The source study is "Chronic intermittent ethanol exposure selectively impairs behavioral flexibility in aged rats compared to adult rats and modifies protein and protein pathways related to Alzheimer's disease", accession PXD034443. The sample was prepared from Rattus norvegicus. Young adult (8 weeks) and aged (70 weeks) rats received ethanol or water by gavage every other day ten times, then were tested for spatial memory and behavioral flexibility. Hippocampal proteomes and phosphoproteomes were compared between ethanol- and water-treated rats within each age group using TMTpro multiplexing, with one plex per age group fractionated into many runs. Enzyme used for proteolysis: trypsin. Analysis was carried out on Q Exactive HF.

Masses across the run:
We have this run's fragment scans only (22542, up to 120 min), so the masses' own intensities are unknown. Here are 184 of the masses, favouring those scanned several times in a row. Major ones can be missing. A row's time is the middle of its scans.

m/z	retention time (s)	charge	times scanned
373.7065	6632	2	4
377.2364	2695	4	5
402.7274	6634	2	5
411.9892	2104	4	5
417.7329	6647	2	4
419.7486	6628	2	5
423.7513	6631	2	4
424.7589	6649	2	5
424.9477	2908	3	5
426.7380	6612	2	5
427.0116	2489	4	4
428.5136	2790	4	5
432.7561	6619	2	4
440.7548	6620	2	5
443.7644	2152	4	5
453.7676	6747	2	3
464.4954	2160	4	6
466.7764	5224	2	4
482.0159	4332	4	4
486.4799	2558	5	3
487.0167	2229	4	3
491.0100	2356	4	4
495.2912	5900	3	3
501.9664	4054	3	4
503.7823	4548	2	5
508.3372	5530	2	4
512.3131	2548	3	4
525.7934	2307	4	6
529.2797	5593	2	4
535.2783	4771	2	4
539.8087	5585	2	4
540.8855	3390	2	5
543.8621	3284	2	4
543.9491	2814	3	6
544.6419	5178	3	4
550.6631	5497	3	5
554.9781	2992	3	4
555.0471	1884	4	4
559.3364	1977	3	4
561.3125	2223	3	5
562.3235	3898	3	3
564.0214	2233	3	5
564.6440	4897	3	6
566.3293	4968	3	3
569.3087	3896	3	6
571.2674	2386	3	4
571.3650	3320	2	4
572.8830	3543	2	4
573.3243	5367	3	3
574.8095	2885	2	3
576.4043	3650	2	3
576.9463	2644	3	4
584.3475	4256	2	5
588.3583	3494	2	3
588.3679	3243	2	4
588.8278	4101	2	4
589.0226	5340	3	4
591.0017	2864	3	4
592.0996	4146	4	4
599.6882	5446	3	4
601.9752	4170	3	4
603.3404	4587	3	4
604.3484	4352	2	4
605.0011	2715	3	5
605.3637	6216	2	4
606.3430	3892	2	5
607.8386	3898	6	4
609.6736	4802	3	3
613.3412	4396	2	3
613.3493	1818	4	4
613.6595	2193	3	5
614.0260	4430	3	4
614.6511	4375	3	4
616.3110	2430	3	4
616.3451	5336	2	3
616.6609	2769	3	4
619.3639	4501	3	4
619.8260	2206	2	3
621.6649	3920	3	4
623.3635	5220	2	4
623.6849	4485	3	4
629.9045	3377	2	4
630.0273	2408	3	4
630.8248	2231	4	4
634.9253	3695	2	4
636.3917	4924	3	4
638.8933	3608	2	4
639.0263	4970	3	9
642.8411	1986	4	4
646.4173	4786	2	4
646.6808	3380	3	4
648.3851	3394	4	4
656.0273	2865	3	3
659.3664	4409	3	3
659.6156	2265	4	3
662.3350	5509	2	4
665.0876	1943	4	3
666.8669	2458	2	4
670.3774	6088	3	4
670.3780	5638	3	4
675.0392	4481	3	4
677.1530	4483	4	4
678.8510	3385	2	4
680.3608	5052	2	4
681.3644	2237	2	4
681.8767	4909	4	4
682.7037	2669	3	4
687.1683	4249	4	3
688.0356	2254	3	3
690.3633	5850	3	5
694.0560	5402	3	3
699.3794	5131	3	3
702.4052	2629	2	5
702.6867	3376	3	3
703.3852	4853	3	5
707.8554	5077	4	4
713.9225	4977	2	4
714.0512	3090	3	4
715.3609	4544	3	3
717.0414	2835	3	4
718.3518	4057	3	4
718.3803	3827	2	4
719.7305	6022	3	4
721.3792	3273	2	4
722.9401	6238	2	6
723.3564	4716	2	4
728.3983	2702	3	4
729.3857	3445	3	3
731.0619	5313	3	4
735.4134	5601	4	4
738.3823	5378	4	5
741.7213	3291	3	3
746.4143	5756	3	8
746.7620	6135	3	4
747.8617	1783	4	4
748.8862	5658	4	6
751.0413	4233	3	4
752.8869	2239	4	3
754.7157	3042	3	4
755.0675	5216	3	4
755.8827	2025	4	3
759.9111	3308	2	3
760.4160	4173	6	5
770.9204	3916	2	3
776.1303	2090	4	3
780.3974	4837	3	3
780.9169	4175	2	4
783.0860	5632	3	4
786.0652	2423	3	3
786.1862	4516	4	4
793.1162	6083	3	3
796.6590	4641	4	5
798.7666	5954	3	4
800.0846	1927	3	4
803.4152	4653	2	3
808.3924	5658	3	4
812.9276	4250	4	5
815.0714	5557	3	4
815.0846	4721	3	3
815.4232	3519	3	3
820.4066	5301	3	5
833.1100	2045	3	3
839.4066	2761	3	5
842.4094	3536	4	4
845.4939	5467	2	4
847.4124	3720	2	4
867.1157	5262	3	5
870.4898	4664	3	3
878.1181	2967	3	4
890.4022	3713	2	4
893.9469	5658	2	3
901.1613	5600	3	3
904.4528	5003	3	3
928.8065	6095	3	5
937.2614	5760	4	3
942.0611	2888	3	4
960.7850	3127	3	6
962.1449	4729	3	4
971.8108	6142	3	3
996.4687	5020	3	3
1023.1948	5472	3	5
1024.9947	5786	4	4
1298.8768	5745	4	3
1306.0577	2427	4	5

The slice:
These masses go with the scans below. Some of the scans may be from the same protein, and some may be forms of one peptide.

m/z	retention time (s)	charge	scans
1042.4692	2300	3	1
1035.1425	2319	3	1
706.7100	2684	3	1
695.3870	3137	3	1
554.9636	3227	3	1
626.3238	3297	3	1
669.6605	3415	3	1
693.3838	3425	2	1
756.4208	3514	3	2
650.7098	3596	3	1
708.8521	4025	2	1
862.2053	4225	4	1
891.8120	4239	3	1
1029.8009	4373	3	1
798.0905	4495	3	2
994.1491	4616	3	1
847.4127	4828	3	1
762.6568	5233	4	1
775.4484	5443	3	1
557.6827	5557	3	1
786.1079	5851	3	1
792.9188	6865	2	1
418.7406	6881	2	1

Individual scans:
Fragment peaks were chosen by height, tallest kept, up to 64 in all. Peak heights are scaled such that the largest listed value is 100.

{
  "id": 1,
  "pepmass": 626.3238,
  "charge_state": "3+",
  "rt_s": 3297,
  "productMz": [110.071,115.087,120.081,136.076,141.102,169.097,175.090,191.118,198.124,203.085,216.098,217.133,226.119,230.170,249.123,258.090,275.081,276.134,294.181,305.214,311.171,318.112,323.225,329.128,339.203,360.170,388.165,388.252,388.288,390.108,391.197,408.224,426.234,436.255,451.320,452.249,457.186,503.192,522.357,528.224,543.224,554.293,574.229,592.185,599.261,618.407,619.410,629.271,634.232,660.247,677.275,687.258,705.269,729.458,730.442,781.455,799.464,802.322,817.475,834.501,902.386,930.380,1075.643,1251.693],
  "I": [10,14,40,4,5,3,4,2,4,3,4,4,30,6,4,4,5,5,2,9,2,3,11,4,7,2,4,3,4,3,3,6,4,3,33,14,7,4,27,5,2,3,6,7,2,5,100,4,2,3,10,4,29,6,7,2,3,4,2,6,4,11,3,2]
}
First choice: MADC(cam)GGLPQISQPAK(tmtpro)
Confidence in the match: 99%
From: Protein NDRG1 (Ndrg1, Q6JE36)
Fragment annotation: 141.102: internal PA-28, 169.097: internal PA, 175.090: a2, 198.124: internal PQ-28, 203.085: b2, 216.098: internal SQ, 226.119: internal PQ, 275.081: internal C(cam)GG, 305.214: cleaved tag, 318.112: b3, 339.203: internal LPQ, 388.165: internal C(cam)GGL, 390.108: internal DC(cam)GG, 426.234: internal PQIS, 451.320: y1, 522.357: y2, 554.293: internal PQISQ, 592.185: b6, 619.410: y3, 677.275: a7, 687.258: b7-18, 705.269: b7, 729.458: y4-18, 730.442: y4-17, 802.322: b8, 817.475: y5-17, 834.501: y5, 902.386: a9, 930.380: b9, 1075.643: y7

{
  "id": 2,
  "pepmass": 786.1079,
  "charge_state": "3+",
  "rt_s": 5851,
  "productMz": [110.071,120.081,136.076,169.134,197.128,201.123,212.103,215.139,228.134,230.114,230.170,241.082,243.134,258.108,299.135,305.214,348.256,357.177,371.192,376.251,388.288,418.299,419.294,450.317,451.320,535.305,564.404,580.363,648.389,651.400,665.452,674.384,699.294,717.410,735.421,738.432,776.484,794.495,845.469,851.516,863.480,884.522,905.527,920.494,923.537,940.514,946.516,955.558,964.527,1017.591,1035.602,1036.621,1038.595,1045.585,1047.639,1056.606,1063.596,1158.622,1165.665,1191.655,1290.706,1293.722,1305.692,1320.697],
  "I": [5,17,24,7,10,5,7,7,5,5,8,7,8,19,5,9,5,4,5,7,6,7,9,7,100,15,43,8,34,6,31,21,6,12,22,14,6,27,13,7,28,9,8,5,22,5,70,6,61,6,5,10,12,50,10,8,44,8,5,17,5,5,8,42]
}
First choice: (tmtpro)-TELSQTVQELEETLK(tmtpro)
Confidence in the match: 99%
From: Homer protein homolog 1 (Homer1, Q9Z214)
Fragment annotation: 197.128: internal TL-18, 201.123: internal LS, 212.103: internal QT-18, 215.139: internal TL, 228.134: internal VQ, 230.114: internal QT, 243.134: internal EL, 258.108: internal QE, 305.214: cleaved tag, 357.177: internal VQE, 371.192: internal QEL, 451.320: y1, 535.305: b2, 564.404: y2, 648.389: b3, 665.452: y3, 717.410: b4-18, 735.421: b4, 776.484: y4-18, 794.495: y4, 845.469: b5-18, 863.480: b5, 905.527: y5-18, 923.537: y5, 946.516: b6-18, 964.527: b6, 1035.602: a7, 1036.621: y6, 1045.585: b7-18, 1063.596: b7, 1165.665: y7, 1191.655: b8, 1293.722: y8, 1320.697: b9

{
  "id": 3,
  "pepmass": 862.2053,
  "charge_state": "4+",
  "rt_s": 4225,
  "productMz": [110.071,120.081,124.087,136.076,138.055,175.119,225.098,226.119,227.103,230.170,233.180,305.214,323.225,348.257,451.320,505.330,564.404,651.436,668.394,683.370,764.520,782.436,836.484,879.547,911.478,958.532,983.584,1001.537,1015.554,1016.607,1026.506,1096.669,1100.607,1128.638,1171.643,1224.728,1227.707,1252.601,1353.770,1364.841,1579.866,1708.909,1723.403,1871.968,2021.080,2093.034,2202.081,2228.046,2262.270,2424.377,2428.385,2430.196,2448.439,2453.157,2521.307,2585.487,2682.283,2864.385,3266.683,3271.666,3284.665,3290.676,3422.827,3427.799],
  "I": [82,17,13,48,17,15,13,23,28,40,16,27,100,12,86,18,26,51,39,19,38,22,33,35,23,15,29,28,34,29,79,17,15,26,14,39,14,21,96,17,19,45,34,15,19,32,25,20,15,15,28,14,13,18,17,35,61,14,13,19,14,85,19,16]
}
First choice: (tmtpro)-MK(tmtpro)DLQEPEEYSAGDLDHDLSIK(tmtpro)
Confidence in the match: 99%
From: Protein Shroom2 (Shroom2, Q7TP36)
Fragment annotation: 110.071: Imm-H, 136.076: Imm-Y, 227.103: internal EP, 305.214: cleaved tag, 451.320: y1, 564.404: y2, 651.436: y3, 764.520: y4, 879.547: y5, 983.584: b3, 1016.607: y6, 1096.669: b4, 1224.728: b5, 1353.770: b6, 1579.866: b8, 1708.909: b9, 1723.403: prec^2+, 1871.968: b10, 2093.034: y16, 2202.081: b14, 2430.196: b16, 2682.283: b18, 2864.385: b20-18

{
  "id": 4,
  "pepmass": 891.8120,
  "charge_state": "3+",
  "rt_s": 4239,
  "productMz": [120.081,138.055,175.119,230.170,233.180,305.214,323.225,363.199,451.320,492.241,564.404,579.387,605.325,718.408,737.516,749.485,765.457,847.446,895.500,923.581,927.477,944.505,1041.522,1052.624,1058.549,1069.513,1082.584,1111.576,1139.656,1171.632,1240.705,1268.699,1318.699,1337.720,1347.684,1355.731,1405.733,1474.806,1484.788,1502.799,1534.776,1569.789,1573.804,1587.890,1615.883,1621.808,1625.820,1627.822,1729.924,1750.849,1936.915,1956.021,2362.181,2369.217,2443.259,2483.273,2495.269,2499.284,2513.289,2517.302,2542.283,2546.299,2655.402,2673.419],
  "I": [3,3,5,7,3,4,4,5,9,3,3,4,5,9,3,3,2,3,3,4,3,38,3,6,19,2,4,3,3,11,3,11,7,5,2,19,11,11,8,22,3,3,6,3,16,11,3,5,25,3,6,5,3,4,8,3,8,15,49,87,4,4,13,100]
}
First choice: (tmtpro)-K(tmtpro)GEESESFLNPELLETSR
Confidence in the match: 99%
From: RB binding protein 6, ubiquitin ligase (Rbbp6, A0ABK0LEQ4)
Fragment annotation: 120.081: Imm-F, 175.119: y1, 305.214: cleaved tag, 363.199: y3, 492.241: y4, 605.325: y5, 718.408: y6, 737.516: b1, 847.446: y7, 923.581: b3, 927.477: y8-17, 944.505: y8, 1041.522: y9-17, 1052.624: b4, 1058.549: y9, 1082.584: b14-18^2+, 1139.656: b5, 1171.632: y10, 1240.705: a6, 1268.699: b6, 1318.699: y11, 1337.720: b7-18, 1355.731: b7, 1405.733: y12, 1474.806: a8, 1484.788: b8-18, 1502.799: b8, 1534.776: y13, 1587.890: a9, 1615.883: b9, 1621.808: y14, 1729.924: b10, 1750.849: y15, 1936.915: y17, 1956.021: b12, 2673.419: prec

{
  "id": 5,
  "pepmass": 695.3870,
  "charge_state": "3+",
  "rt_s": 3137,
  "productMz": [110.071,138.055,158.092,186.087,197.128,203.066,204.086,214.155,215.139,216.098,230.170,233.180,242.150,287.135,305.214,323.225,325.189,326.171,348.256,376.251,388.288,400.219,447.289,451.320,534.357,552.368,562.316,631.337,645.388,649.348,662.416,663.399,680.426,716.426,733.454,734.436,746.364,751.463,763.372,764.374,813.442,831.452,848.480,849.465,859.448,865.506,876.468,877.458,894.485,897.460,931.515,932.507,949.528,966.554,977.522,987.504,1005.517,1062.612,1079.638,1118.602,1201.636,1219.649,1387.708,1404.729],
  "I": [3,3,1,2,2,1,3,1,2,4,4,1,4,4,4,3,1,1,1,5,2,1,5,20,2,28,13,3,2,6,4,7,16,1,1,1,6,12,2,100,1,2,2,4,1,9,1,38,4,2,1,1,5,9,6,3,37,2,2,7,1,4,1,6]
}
First choice: (tmtpro)-AADSDLQITNAQTK(tmtpro)
Confidence in the match: 99%
From: RB binding protein 6, ubiquitin ligase (Rbbp6, A0ABK0LEQ4)
Fragment annotation: 158.092: internal NA-28, 186.087: internal NA, 197.128: internal IT-18, 203.066: internal DS, 214.155: internal LQ-28, 215.139: internal IT, 216.098: internal TN, 242.150: internal LQ, 287.135: internal TNA, 305.214: cleaved tag, 348.256: a1, 376.251: b1, 400.219: internal ITNA, 447.289: b2, 451.320: y1, 534.357: y2-18, 552.368: y2, 562.316: b3, 631.337: b4-18, 649.348: b4, 662.416: y3-18, 663.399: y3-17, 680.426: y3, 733.454: y4-18, 734.436: y4-17, 746.364: b5-18, 751.463: y4, 764.374: b5, 848.480: y5-17, 849.465: a6, 859.448: b6-18, 865.506: y5, 877.458: b6, 949.528: y6-17, 966.554: y6, 977.522: a7, 987.504: b7-18, 1005.517: b7, 1062.612: y7-17, 1079.638: y7, 1118.602: b8, 1201.636: b9-18, 1219.649: b9, 1387.708: b11-17, 1404.729: b11

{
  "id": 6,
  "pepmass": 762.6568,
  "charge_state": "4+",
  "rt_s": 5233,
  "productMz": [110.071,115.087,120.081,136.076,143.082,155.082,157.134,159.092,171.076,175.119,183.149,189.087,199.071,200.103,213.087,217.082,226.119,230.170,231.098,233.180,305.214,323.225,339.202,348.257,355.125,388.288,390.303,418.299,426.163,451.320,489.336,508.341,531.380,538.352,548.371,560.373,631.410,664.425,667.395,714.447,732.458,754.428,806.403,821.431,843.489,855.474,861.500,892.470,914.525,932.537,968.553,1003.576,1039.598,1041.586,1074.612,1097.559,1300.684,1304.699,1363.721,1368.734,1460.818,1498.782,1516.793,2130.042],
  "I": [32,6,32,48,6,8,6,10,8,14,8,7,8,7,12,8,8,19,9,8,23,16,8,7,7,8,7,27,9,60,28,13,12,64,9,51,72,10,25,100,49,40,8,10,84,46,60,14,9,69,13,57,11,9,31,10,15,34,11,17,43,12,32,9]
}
First choice: (tmtpro)-IAAATEAAAQENASEYLAITSESK(tmtpro)
Confidence in the match: 99%
From: Sodium channel regulatory subunit beta-1 (Scn1b, Q00954)
Fragment annotation: 115.087: internal AA-28, 136.076: Imm-Y, 143.082: internal AA, 171.076: internal TS-18, 189.087: internal TS, 199.071: internal SE-18, 200.103: internal AQ, 213.087: internal TE-18, 217.082: internal SE, 231.098: internal TE, 305.214: cleaved tag, 390.303: a1, 418.299: b1, 451.320: y1, 489.336: b2, 538.352: y2, 560.373: b3, 631.410: b4, 667.395: y3, 714.447: b5-18, 732.458: b5, 754.428: y4, 843.489: b6-18, 855.474: y5, 861.500: b6, 914.525: b7-18, 932.537: b7, 968.553: y6, 1003.576: b8, 1039.598: y7, 1074.612: b9, 1498.782: b13-18, 1516.793: b13

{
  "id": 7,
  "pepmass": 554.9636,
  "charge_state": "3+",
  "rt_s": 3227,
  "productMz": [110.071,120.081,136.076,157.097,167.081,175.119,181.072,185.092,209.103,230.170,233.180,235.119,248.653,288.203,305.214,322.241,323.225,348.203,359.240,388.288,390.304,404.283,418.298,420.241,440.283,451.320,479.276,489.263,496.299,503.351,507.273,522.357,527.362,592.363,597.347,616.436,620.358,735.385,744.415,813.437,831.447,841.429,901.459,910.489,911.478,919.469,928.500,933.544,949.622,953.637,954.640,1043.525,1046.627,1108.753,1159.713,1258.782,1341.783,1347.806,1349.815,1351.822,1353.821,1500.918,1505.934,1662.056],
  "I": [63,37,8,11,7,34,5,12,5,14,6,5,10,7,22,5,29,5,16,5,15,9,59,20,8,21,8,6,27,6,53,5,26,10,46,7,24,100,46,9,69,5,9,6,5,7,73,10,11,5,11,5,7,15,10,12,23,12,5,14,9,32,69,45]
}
First choice: (tmtpro)-DSLDPSFTHALR
Confidence in the match: 99%
From: KH domain-containing, RNA-binding, signal transduction-associated protein 3 (Khdrbs3, Q9JLP1)
Fragment annotation: 110.071: Imm-H, 120.081: Imm-F, 157.097: internal PS-28, 167.081: internal PS-18, 175.119: y1, 185.092: internal PS, 209.103: internal HA, 248.653: y4^2+, 288.203: y2, 305.214: cleaved tag, 359.240: y3, 420.241: b1, 479.276: a2, 489.263: b2-18, 496.299: y4, 507.273: b2, 592.363: a3, 597.347: y5, 620.358: b3, 735.385: b4, 744.415: y6, 813.437: y7-18, 831.447: y7, 901.459: b6-18, 910.489: y8-18, 911.478: y8-17, 919.469: b6, 928.500: y8, 1043.525: y9

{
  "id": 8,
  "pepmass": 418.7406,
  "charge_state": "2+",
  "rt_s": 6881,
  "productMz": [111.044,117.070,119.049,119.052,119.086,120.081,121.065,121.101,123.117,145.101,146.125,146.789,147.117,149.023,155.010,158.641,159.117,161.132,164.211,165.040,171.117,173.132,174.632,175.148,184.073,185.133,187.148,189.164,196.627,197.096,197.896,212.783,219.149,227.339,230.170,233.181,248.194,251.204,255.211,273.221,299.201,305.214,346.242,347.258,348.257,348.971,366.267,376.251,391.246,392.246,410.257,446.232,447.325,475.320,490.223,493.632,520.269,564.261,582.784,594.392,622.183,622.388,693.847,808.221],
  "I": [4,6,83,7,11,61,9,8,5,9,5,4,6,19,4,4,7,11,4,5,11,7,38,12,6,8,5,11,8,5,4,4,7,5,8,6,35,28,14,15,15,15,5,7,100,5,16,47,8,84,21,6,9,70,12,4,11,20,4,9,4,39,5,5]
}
First choice: no reliable match

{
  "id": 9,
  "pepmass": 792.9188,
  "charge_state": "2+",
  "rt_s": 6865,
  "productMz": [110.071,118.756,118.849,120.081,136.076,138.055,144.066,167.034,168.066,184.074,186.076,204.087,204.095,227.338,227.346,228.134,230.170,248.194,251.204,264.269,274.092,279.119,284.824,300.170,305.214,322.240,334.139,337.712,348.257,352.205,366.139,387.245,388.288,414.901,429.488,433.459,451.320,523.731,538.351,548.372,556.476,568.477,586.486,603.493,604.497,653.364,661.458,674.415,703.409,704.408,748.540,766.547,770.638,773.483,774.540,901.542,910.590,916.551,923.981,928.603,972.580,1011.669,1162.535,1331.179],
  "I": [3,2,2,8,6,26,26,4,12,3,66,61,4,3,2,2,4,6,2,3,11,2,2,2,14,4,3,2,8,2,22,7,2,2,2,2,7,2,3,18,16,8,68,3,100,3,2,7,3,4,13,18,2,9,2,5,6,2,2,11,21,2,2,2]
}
First choice: unassigned

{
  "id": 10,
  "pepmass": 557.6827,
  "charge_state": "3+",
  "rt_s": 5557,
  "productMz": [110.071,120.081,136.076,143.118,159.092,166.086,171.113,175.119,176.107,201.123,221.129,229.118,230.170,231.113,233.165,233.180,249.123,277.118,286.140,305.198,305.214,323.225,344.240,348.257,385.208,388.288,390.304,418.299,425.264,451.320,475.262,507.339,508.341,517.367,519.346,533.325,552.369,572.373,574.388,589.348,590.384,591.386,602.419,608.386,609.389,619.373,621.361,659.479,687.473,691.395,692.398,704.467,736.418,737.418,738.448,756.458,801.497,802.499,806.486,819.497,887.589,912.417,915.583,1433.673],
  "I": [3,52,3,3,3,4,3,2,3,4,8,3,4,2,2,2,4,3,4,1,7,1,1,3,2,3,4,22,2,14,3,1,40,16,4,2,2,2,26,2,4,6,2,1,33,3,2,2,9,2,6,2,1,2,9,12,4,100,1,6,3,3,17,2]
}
First choice: (tmtpro)-LVGIDIFTGK(tmtpro)
Confidence in the match: 99%
From: Eukaryotic translation initiation factor 5A-1 (Eif5a, Q3T1J1)
Fragment annotation: 120.081: Imm-F, 143.118: internal GI-28, 171.113: internal GI, 201.123: internal ID-28, 221.129: internal FT-28, 229.118: internal ID, 231.113: internal FT-18, 249.123: internal FT, 286.140: internal GID, 305.198: y3^2+, 305.214: cleaved tag, 385.208: internal VGID, 390.304: a1, 418.299: b1, 451.320: y1, 508.341: y2, 517.367: b2, 574.388: b3, 609.389: y3, 659.479: a4, 687.473: b4, 738.448: y4-18, 756.458: y4, 802.499: b5, 887.589: a6, 915.583: b6

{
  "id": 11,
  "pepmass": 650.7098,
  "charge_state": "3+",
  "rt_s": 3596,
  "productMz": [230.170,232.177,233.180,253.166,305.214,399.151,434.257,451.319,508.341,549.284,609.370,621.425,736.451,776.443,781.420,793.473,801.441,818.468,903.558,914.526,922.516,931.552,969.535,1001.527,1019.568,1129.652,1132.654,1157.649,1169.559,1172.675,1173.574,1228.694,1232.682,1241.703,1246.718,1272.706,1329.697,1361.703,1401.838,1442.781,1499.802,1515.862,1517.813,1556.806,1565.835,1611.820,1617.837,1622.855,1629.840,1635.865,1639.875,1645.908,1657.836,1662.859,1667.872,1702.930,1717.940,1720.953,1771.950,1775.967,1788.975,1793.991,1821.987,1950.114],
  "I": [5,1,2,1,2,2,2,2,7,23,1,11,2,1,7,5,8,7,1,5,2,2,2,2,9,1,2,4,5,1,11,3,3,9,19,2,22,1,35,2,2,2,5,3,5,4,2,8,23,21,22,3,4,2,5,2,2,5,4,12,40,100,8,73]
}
First choice: (tmtpro)-EDLRLPEGDLGK(tmtpro)
Confidence in the match: 99%
From: Eukaryotic translation initiation factor 5A-1 (Eif5a, Q3T1J1)
Fragment annotation: 305.214: cleaved tag, 399.151: internal PEGD, 434.257: b1, 451.319: y1, 508.341: y2, 549.284: b2, 621.425: y3, 736.451: y4, 776.443: y5-17, 793.473: y5, 801.441: b4-17, 818.468: b4, 903.558: a5, 914.526: b5-17, 922.516: y6, 931.552: b5, 1019.568: y7, 1129.652: a7, 1132.654: y8, 1157.649: b7, 1329.697: b9, 1401.838: y10, 1442.781: b10, 1499.802: b11, 1950.114: prec

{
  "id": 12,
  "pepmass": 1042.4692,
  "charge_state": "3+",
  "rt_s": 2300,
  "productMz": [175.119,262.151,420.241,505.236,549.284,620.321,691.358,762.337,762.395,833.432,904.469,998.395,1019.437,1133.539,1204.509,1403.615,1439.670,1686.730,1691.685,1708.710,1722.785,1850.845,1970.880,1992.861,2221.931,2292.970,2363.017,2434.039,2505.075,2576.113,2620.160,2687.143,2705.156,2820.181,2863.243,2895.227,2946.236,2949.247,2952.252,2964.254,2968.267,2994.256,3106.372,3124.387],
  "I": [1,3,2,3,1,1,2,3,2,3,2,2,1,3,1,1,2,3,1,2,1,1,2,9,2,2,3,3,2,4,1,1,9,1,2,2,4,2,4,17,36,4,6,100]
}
First choice: (tmtpro)-DEAAAAAGGDAAAAPGEQAGGAGAEGAEGGESR plus a sodium ion in place of a proton (+21.982 Da), site not determined
Confidence in the match: 90%
From: Myristoylated alanine-rich C-kinase substrate (Marcks, P30009)
Fragment annotation: 175.119: y1, 262.151: y2, 420.241: b1, 505.236: y5, 549.284: b2, 620.321: b3, 691.358: b4, 762.337: y8, 762.395: b5, 833.432: b6, 904.469: b7, 1019.437: y11, 1204.509: y14, 1403.615: y16, 1439.670: b14, 1686.730: y19, 1722.785: b17, 1850.845: b18, 1970.880: y23, 2221.931: y26, 2292.970: y27

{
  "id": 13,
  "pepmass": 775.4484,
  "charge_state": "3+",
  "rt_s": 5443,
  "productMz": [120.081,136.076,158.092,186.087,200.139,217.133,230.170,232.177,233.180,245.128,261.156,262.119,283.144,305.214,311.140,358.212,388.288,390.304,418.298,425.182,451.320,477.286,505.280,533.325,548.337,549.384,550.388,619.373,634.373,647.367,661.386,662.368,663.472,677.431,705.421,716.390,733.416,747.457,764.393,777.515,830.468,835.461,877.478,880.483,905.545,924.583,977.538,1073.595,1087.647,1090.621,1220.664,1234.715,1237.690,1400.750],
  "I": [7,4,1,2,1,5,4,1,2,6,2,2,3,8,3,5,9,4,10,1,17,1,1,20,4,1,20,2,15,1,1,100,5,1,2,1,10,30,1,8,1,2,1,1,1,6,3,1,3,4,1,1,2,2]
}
First choice: NADK(tmtpro)PFLFYFNIVK(tmtpro)
Confidence in the match: 99%
From: Choline transporter-like protein 2 (Slc44a2, B4F795)
Fragment annotation: 120.081: Imm-F, 136.076: Imm-Y, 158.092: a2, 186.087: b2, 305.214: cleaved tag, 358.212: internal PFL, 425.182: internal YFN, 451.320: y1, 505.280: internal PFLF, 550.388: y2, 619.373: internal ADK(tmtpro), 663.472: y3, 677.431: internal K(tmtpro)PF, 705.421: a4, 716.390: b4-17, 733.416: b4, 777.515: y4, 830.468: b5, 924.583: y5, 977.538: b6, 1073.595: b7-17, 1087.647: y6, 1090.621: b7, 1220.664: b8-17, 1234.715: y7, 1237.690: b8, 1400.750: b9

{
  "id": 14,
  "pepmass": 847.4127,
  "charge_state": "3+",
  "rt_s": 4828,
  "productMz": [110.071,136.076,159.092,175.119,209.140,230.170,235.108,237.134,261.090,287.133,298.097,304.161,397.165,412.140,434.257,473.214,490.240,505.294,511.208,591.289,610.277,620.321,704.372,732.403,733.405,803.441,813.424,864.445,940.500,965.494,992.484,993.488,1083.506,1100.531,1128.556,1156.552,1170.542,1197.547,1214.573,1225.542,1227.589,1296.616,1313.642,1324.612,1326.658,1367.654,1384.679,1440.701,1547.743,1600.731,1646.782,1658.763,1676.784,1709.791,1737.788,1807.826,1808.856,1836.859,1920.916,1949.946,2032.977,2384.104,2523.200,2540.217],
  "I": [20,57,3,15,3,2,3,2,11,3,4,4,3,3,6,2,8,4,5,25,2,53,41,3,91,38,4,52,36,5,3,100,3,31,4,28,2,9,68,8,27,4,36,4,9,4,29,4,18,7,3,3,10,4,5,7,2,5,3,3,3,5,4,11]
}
First choice: (tmtpro)-EADIMEYAVNC(cam)HVITWER
Confidence in the match: 99%
From: Phosphatidylserine synthase 1 (Ptdss1, Q5PQL5)
Fragment annotation: 110.071: Imm-H, 136.076: Imm-Y, 159.092: Imm-W, 175.119: y1, 209.140: internal HV-28, 235.108: internal YA, 237.134: internal HV, 261.090: internal ME, 287.133: y2-17, 298.097: internal C(cam)H, 304.161: y2, 397.165: internal C(cam)HV, 412.140: internal NC(cam)H, 434.257: b1, 473.214: y3-17, 490.240: y3, 505.294: b2, 511.208: internal VNC(cam)H, 591.289: y4, 620.321: b3, 704.372: y5, 733.405: b4, 803.441: y6, 864.445: b5, 940.500: y7, 965.494: a6, 993.488: b6, 1083.506: y8-17, 1100.531: y8, 1128.556: a7, 1156.552: b7, 1197.547: y9-17, 1214.573: y9, 1227.589: b8, 1296.616: y10-17, 1313.642: y10, 1326.658: b9, 1367.654: y11-17, 1384.679: y11, 1440.701: b10, 1547.743: y12, 1600.731: b11, 1658.763: y13-18, 1676.784: y13, 1709.791: a12, 1737.788: b12, 1807.826: y14, 1808.856: a13, 1836.859: b13, 1920.916: y15, 1949.946: b14, 2032.977: b15-18, 2540.217: prec

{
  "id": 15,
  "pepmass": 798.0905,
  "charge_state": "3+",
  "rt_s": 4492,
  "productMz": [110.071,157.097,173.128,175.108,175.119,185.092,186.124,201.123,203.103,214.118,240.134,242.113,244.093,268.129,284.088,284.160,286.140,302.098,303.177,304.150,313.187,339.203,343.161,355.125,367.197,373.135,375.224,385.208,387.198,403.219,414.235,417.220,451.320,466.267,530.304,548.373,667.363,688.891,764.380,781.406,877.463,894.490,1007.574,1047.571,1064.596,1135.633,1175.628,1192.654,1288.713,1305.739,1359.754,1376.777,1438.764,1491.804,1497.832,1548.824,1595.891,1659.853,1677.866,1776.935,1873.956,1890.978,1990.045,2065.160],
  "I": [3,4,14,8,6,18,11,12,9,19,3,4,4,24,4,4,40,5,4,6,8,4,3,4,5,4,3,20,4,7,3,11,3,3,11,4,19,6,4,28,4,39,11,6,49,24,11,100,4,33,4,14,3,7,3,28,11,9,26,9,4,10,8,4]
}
First choice: TTTVVNVEGDALGAGILNHLNQR
Confidence in the match: 99%
From: Amino acid transporter (Slc1a4, A6JQ21)
Fragment annotation: 110.071: Imm-H, 173.128: internal TV-28, 175.108: a2, 175.119: y1, 185.092: b2-18, 186.124: internal VN-28, 201.123: internal TV, 203.103: b2, 214.118: internal VN, 244.093: internal GDA, 284.088: internal EGD-18, 286.140: b3-18, 302.098: internal EGD, 303.177: y2, 304.150: b3, 313.187: internal VVN, 343.161: internal NVE, 373.135: internal EGDA, 375.224: a4, 385.208: b4-18, 403.219: b4, 414.235: internal TVVN, 417.220: y3, 530.304: y4, 667.363: y5, 688.891: y13^2+, 764.380: y6-17, 781.406: y6, 877.463: y7-17, 894.490: y7, 1007.574: y8, 1047.571: y9-17, 1064.596: y9, 1135.633: y10, 1175.628: y11-17, 1192.654: y11, 1288.713: y12-17, 1305.739: y12, 1359.754: y13-17, 1376.777: y13, 1491.804: y14, 1548.824: y15, 1659.853: y16-18, 1677.866: y16, 1776.935: y17, 1873.956: y18-17, 1890.978: y18, 1990.045: y19

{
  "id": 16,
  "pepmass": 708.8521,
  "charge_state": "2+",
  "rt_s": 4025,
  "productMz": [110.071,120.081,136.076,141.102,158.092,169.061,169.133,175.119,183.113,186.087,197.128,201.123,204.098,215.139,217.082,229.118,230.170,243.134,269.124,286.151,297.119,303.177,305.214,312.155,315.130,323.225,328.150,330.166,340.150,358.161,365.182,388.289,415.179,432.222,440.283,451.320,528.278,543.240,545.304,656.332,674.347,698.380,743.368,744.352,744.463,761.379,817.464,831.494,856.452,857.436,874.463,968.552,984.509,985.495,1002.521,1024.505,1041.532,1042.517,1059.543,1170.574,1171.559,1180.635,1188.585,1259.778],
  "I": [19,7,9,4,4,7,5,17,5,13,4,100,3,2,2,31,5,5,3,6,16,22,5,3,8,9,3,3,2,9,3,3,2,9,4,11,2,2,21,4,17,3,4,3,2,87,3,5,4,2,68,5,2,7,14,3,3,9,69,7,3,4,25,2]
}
First choice: DLEGQLSELEQR
Confidence in the match: 99%
From: Homer protein homolog 1 (Homer1, Q9Z214)
Fragment annotation: 158.092: y1-17, 175.119: y1, 186.087: internal GQ, 201.123: a2, 215.139: internal LE-28, 217.082: internal SE, 229.118: b2, 243.134: internal LE, 286.151: y2-17, 297.119: internal EGQ-18, 303.177: y2, 315.130: internal EGQ, 330.166: a3, 340.150: b3-18, 358.161: b3, 415.179: b4, 432.222: y3, 528.278: y4-17, 543.240: b5, 545.304: y4, 674.347: y5, 744.352: y6-17, 761.379: y6, 856.452: y7-18, 857.436: y7-17, 874.463: y7, 984.509: y8-18, 1002.521: y8, 1041.532: y9-18, 1042.517: y9-17, 1059.543: y9, 1170.574: y10-18, 1171.559: y10-17, 1188.585: y10

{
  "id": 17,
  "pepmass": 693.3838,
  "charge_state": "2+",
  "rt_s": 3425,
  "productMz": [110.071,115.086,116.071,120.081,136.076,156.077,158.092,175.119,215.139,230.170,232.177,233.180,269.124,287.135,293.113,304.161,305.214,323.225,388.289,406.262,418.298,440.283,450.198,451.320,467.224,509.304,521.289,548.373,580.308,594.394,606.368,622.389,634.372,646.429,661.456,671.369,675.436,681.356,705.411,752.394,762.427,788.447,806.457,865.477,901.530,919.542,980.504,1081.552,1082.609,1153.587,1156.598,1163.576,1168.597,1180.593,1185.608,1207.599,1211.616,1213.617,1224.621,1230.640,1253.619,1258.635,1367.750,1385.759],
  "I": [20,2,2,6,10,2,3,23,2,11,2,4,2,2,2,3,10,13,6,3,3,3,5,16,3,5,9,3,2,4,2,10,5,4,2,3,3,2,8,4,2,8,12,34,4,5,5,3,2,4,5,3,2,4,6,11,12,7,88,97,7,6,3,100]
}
First choice: (tmtpro)-TDLATIYER
Confidence in the match: 99%
From: V-type proton ATPase subunit B, brain isoform (Atp6v1b2, P62815)
Fragment annotation: 136.076: Imm-Y, 158.092: y1-17, 175.119: y1, 287.135: y2-17, 304.161: y2, 305.214: cleaved tag, 406.262: b1, 450.198: y3-17, 467.224: y3, 521.289: b2, 580.308: y4, 634.372: b3, 681.356: y5, 705.411: b4, 752.394: y6, 788.447: b5-18, 806.457: b5, 865.477: y7, 901.530: b6-18, 919.542: b6, 980.504: y8, 1082.609: b7, 1385.759: prec

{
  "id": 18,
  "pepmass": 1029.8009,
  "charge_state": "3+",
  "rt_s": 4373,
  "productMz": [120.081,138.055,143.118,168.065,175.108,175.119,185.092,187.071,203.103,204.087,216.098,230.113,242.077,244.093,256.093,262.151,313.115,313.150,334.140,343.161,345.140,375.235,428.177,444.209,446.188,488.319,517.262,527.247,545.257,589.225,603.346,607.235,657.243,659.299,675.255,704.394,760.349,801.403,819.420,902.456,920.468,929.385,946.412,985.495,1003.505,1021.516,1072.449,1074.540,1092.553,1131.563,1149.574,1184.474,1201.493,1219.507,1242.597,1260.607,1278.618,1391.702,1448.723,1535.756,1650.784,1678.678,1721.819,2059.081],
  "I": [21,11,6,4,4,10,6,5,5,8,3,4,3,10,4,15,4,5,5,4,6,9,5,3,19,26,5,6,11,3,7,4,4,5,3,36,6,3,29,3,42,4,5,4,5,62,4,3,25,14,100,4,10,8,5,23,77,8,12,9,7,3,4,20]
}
First choice: TTQDVNTGEGSEFADSGIEGATTDTDLLSR
Confidence in the match: 99%
From: TIAM Rac1 associated GEF 1 (Tiam1, A0ABK0LCY7)
Fragment annotation: 120.081: Imm-F, 175.108: a2, 175.119: y1, 185.092: b2-18, 187.071: internal GE, 203.103: b2, 216.098: internal NT, 230.113: internal TQ, 244.093: internal QD, 262.151: y2, 313.150: b3-18, 334.140: internal FAD, 343.161: internal QDV, 345.140: internal TQD, 375.235: y3, 428.177: b4-18, 444.209: internal TQDV, 446.188: b4, 488.319: y4, 517.262: a5, 527.247: b5-18, 545.257: b5, 603.346: y5, 659.299: b6, 704.394: y6, 760.349: b7, 801.403: y7-18, 819.420: y7, 902.456: y8-18, 920.468: y8, 929.385: b9-17, 946.412: b9, 1003.505: y9-18, 1021.516: y9, 1072.449: b11-18, 1074.540: y10-18, 1092.553: y10, 1131.563: y11-18, 1149.574: y11, 1201.493: b12-18, 1219.507: b12, 1260.607: y12-18, 1278.618: y12, 1391.702: y13, 1448.723: y14, 1535.756: y15, 1650.784: y16, 1678.678: b17-18, 1721.819: y17

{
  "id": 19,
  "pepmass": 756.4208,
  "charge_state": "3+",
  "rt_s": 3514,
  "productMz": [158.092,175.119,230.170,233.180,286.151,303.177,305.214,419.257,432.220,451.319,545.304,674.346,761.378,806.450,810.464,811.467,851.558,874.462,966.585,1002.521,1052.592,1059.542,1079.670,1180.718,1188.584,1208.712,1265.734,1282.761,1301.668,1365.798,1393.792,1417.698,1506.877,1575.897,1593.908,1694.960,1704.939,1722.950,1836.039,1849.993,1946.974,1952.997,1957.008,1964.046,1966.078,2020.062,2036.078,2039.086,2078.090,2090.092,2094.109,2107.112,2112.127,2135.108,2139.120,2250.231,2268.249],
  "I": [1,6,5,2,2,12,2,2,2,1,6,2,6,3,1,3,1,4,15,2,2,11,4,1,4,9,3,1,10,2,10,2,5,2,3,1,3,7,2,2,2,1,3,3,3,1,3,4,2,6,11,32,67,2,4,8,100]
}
Compared with scan 16, this peptide measures about 850.55 Da heavier. The peaks in common include scan 16's y3, y4, y5, y6, y7, y8, y9 and y10. Moved by the same mass: scan 16's b2 to 1079.670 (b4 here), b3 to 1208.712 (b5 here), b4 to 1265.734 (b6 here), b5 to 1393.792 (b7 here).
First choice: (tmtpro)-NK(tmtpro)DLEGQLSELEQR
Confidence in the match: 99%
From: Homer protein homolog 1 (Homer1, Q9Z214)
Fragment annotation: 158.092: y1-17, 175.119: y1, 286.151: y2-17, 303.177: y2, 305.214: cleaved tag, 419.257: b1, 432.220: y3, 545.304: y4, 674.346: y5, 761.378: y6, 851.558: b2, 874.462: y7, 966.585: b3, 1002.521: y8, 1059.542: y9, 1079.670: b4, 1180.718: a5, 1188.584: y10, 1208.712: b5, 1265.734: b6, 1301.668: y11, 1365.798: a7, 1393.792: b7, 1506.877: b8, 1575.897: b9-18, 1593.908: b9, 1694.960: a10, 1704.939: b10-18, 1722.950: b10, 1836.039: b11

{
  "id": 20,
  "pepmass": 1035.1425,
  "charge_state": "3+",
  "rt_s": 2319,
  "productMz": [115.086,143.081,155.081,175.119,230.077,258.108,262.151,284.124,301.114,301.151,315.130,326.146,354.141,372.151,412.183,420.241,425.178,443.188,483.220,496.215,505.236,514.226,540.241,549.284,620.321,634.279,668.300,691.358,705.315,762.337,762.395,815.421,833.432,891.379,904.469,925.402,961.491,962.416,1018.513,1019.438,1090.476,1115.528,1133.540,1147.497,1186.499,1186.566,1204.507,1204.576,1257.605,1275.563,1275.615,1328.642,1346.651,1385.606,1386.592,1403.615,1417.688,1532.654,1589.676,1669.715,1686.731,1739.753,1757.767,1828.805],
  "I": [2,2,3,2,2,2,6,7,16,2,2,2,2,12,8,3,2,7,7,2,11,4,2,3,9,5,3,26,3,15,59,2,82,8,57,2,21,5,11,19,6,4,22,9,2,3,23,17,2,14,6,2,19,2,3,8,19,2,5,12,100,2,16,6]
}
Against scan 12, this peptide measures about 21.98 Da lighter. The peaks in common include scan 12's y1, y2, y5, y8, y11, y14, y16 and y19. Shifted by that mass: that scan's b14 to 1417.688.
First choice: (tmtpro)-DEAAAAAGGDAAAAPGEQAGGAGAEGAEGGESR
Confidence in the match: 99%
From: Myristoylated alanine-rich C-kinase substrate (Marcks, P30009)
Fragment annotation: 115.086: internal AA-28, 143.081: internal AA, 155.081: internal PG, 175.119: y1, 230.077: internal GGD, 258.108: internal EQ, 262.151: y2, 284.124: internal PGE, 301.114: internal AGGD, 315.130: internal GEQ, 412.183: internal PGEQ, 420.241: b1, 483.220: internal PGEQA, 505.236: y5, 540.241: internal PGEQAG, 549.284: b2, 620.321: b3, 634.279: y6, 691.358: b4, 705.315: y7, 762.337: y8, 762.395: b5, 815.421: b6-18, 833.432: b6, 891.379: y9, 904.469: b7, 961.491: b8, 962.416: y10, 1018.513: b9, 1019.438: y11, 1090.476: y12, 1115.528: b10-18, 1133.540: b10, 1147.497: y13, 1186.499: y14-18, 1186.566: b11-18, 1204.507: y14, 1204.576: b11, 1257.605: b12-18, 1275.563: y15, 1275.615: b12, 1328.642: b13-18, 1346.651: b13, 1385.606: y16-18, 1386.592: y16-17, 1403.615: y16, 1417.688: b14, 1532.654: y17, 1589.676: y18, 1669.715: y19-17, 1686.731: y19, 1739.753: y20-18, 1757.767: y20, 1828.805: y21

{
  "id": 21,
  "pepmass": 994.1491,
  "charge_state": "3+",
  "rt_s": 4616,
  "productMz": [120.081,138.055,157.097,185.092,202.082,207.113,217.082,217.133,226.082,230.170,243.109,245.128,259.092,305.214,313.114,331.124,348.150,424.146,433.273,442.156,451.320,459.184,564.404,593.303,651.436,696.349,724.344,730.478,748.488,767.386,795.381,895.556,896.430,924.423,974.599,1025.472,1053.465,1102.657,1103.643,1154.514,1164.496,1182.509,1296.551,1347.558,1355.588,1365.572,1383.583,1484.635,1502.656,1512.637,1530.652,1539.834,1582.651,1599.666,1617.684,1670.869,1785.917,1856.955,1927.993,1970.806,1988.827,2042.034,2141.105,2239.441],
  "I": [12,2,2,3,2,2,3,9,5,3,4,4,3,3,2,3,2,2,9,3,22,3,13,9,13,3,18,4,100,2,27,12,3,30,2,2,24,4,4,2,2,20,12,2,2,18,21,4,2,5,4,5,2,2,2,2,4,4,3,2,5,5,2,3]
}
First choice: (tmtpro)-QC(cam)MAEEENSFSENQPFPSLK(tmtpro)
Confidence in the match: 99%
From: Glycerophosphocholine phosphodiesterase GPCPD1 (Gpcpd1, Q80VJ4)
Fragment annotation: 120.081: Imm-F, 157.097: internal PS-28, 185.092: internal PS, 202.082: internal NS, 217.082: internal SE, 217.133: internal PF-28, 243.109: internal NQ, 245.128: internal PF, 259.092: internal EE, 305.214: cleaved tag, 313.114: internal ENS-18, 331.124: internal ENS, 433.273: b1, 451.320: y1, 459.184: internal SENQ, 564.404: y2, 593.303: b2, 651.436: y3, 696.349: a3, 724.344: b3, 730.478: y4-18, 748.488: y4, 767.386: a4, 795.381: b4, 895.556: y5, 896.430: a5, 924.423: b5, 974.599: y6-18, 1025.472: a6, 1053.465: b6, 1102.657: y7-18, 1103.643: y7-17, 1154.514: a7, 1164.496: b7-18, 1182.509: b7, 1296.551: b8, 1355.588: a9, 1365.572: b9-18, 1383.583: b9, 1502.656: a10, 1512.637: b10-18, 1530.652: b10, 1599.666: b11-18, 1617.684: b11, 1970.806: b14-18, 1988.827: b14

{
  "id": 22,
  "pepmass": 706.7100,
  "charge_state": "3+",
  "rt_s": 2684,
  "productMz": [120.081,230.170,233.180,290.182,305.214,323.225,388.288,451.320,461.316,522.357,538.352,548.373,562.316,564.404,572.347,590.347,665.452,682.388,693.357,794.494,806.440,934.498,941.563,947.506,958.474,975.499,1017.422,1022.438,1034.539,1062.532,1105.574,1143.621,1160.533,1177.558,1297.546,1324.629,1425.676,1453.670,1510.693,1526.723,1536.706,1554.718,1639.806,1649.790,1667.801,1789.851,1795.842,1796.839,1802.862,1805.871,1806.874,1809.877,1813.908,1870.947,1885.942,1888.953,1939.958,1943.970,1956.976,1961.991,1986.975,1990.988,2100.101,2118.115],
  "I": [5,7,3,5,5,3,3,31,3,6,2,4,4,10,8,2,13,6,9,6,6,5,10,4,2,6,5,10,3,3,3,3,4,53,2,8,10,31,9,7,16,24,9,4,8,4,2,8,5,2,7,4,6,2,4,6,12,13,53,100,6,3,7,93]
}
First choice: (tmtpro)-RQPC(cam)ESDFETIK(tmtpro)
Confidence in the match: 99%
From: non-specific serine/threonine protein kinase (Mast3, A0A8I6A5R8)
Fragment annotation: 120.081: Imm-F, 305.214: cleaved tag, 451.320: y1, 461.316: b1, 564.404: y2, 572.347: b2-17, 665.452: y3, 794.494: y4, 941.563: y5, 947.506: a5, 958.474: b5-17, 975.499: b5, 1034.539: a6, 1062.532: b6, 1143.621: y7, 1160.533: b7-17, 1177.558: b7, 1324.629: b8, 1425.676: a9, 1453.670: b9, 1526.723: a10, 1536.706: b10-18, 1554.718: b10, 1639.806: y11-18, 1649.790: b11-18, 1667.801: b11, 2118.115: prec
Probable second peptide in the scan: (tmtpro)-QEMLQTEGSQC(cam)AK(tmtpro) (3+), giving 522.357: y2, 562.316: b2, 682.388: y3, 693.357: b3, 806.440: b4, 934.498: b5

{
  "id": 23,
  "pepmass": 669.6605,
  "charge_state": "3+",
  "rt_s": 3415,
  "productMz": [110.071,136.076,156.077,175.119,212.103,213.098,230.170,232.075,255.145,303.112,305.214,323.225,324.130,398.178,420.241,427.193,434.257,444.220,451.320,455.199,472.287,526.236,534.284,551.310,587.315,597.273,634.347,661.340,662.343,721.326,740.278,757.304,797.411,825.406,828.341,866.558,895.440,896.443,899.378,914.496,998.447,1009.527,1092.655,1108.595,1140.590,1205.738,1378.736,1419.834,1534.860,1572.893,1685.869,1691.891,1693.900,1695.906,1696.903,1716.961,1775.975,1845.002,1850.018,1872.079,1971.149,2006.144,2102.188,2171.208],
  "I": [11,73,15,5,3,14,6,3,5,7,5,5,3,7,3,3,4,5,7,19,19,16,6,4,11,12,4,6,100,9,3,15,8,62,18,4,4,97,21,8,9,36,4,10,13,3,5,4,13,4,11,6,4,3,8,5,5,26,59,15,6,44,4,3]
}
First choice: (tmtpro)-DGGQYALVAAC(cam)AAGGQGH
Confidence in the match: 99%
From: Trifunctional enzyme subunit beta, mitochondrial (Hadhb, Q60587)
Fragment annotation: 110.071: Imm-H, 136.076: Imm-Y, 156.077: y1, 213.098: y2, 232.075: internal AC(cam), 303.112: internal AAC(cam), 305.214: cleaved tag, 324.130: y3-17, 398.178: y4, 420.241: b1, 455.199: y5, 526.236: y6, 534.284: b3, 597.273: y7, 634.347: a4, 662.343: b4, 740.278: y8-17, 757.304: y8, 797.411: a5, 825.406: b5, 828.341: y9, 896.443: b6, 899.378: y10, 998.447: y11, 1009.527: b7, 1108.595: b8

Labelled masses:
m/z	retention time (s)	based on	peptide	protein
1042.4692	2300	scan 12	(tmtpro)-DEAAAAAGGDAAAAPGEQAGGAGAEGAEGGESR plus a sodium ion in place of a proton (+21.982 Da), site not determined	Marcks
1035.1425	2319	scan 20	(tmtpro)-DEAAAAAGGDAAAAPGEQAGGAGAEGAEGGESR	Marcks
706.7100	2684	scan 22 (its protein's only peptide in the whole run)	(tmtpro)-RQPC(cam)ESDFETIK(tmtpro)	Mast3 (rests on one peptide)
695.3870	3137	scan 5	(tmtpro)-AADSDLQITNAQTK(tmtpro)	Rbbp6
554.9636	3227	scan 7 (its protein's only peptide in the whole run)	(tmtpro)-DSLDPSFTHALR	Khdrbs3 (rests on one peptide)
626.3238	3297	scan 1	MADC(cam)GGLPQISQPAK(tmtpro)	Ndrg1
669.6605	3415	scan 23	(tmtpro)-DGGQYALVAAC(cam)AAGGQGH	Hadhb
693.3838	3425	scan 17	(tmtpro)-TDLATIYER	Atp6v1b2
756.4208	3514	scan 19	(tmtpro)-NK(tmtpro)DLEGQLSELEQR	Homer1
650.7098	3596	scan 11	(tmtpro)-EDLRLPEGDLGK(tmtpro)	Eif5a
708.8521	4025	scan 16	DLEGQLSELEQR	Homer1
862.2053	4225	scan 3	(tmtpro)-MK(tmtpro)DLQEPEEYSAGDLDHDLSIK(tmtpro)	Shroom2
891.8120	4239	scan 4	(tmtpro)-K(tmtpro)GEESESFLNPELLETSR	Rbbp6
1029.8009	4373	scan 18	TTQDVNTGEGSEFADSGIEGATTDTDLLSR	Tiam1
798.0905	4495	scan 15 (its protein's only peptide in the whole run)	TTTVVNVEGDALGAGILNHLNQR	Slc1a4 (rests on one peptide)
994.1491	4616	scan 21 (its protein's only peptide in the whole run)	(tmtpro)-QC(cam)MAEEENSFSENQPFPSLK(tmtpro)	Gpcpd1 (rests on one peptide)
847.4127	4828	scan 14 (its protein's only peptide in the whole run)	(tmtpro)-EADIMEYAVNC(cam)HVITWER	Ptdss1 (rests on one peptide)
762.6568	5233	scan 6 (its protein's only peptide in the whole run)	(tmtpro)-IAAATEAAAQENASEYLAITSESK(tmtpro)	Scn1b (rests on one peptide)
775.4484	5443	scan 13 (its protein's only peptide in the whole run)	NADK(tmtpro)PFLFYFNIVK(tmtpro)	Slc44a2 (rests on one peptide)
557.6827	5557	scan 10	(tmtpro)-LVGIDIFTGK(tmtpro)	Eif5a
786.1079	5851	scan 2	(tmtpro)-TELSQTVQELEETLK(tmtpro)	Homer1
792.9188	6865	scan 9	no label	-
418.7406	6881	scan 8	no label	-

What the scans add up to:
- Scans 2, 16 and 19: 3 peptides of Homer protein homolog 1 (Homer1, Q9Z214). These scans cover residues 259-273 and 310-323 of its 366 residues.
- Scans 4 and 5: 2 peptides of RB binding protein 6, ubiquitin ligase (Rbbp6, A0ABK0LEQ4). These scans cover residues 41-54 and 980-997 of its 1827 residues.
- Scans 10 and 11: 2 peptides of Eukaryotic translation initiation factor 5A-1 (Eif5a, Q3T1J1). These scans cover residues 58-67 and 110-121 of its 154 residues.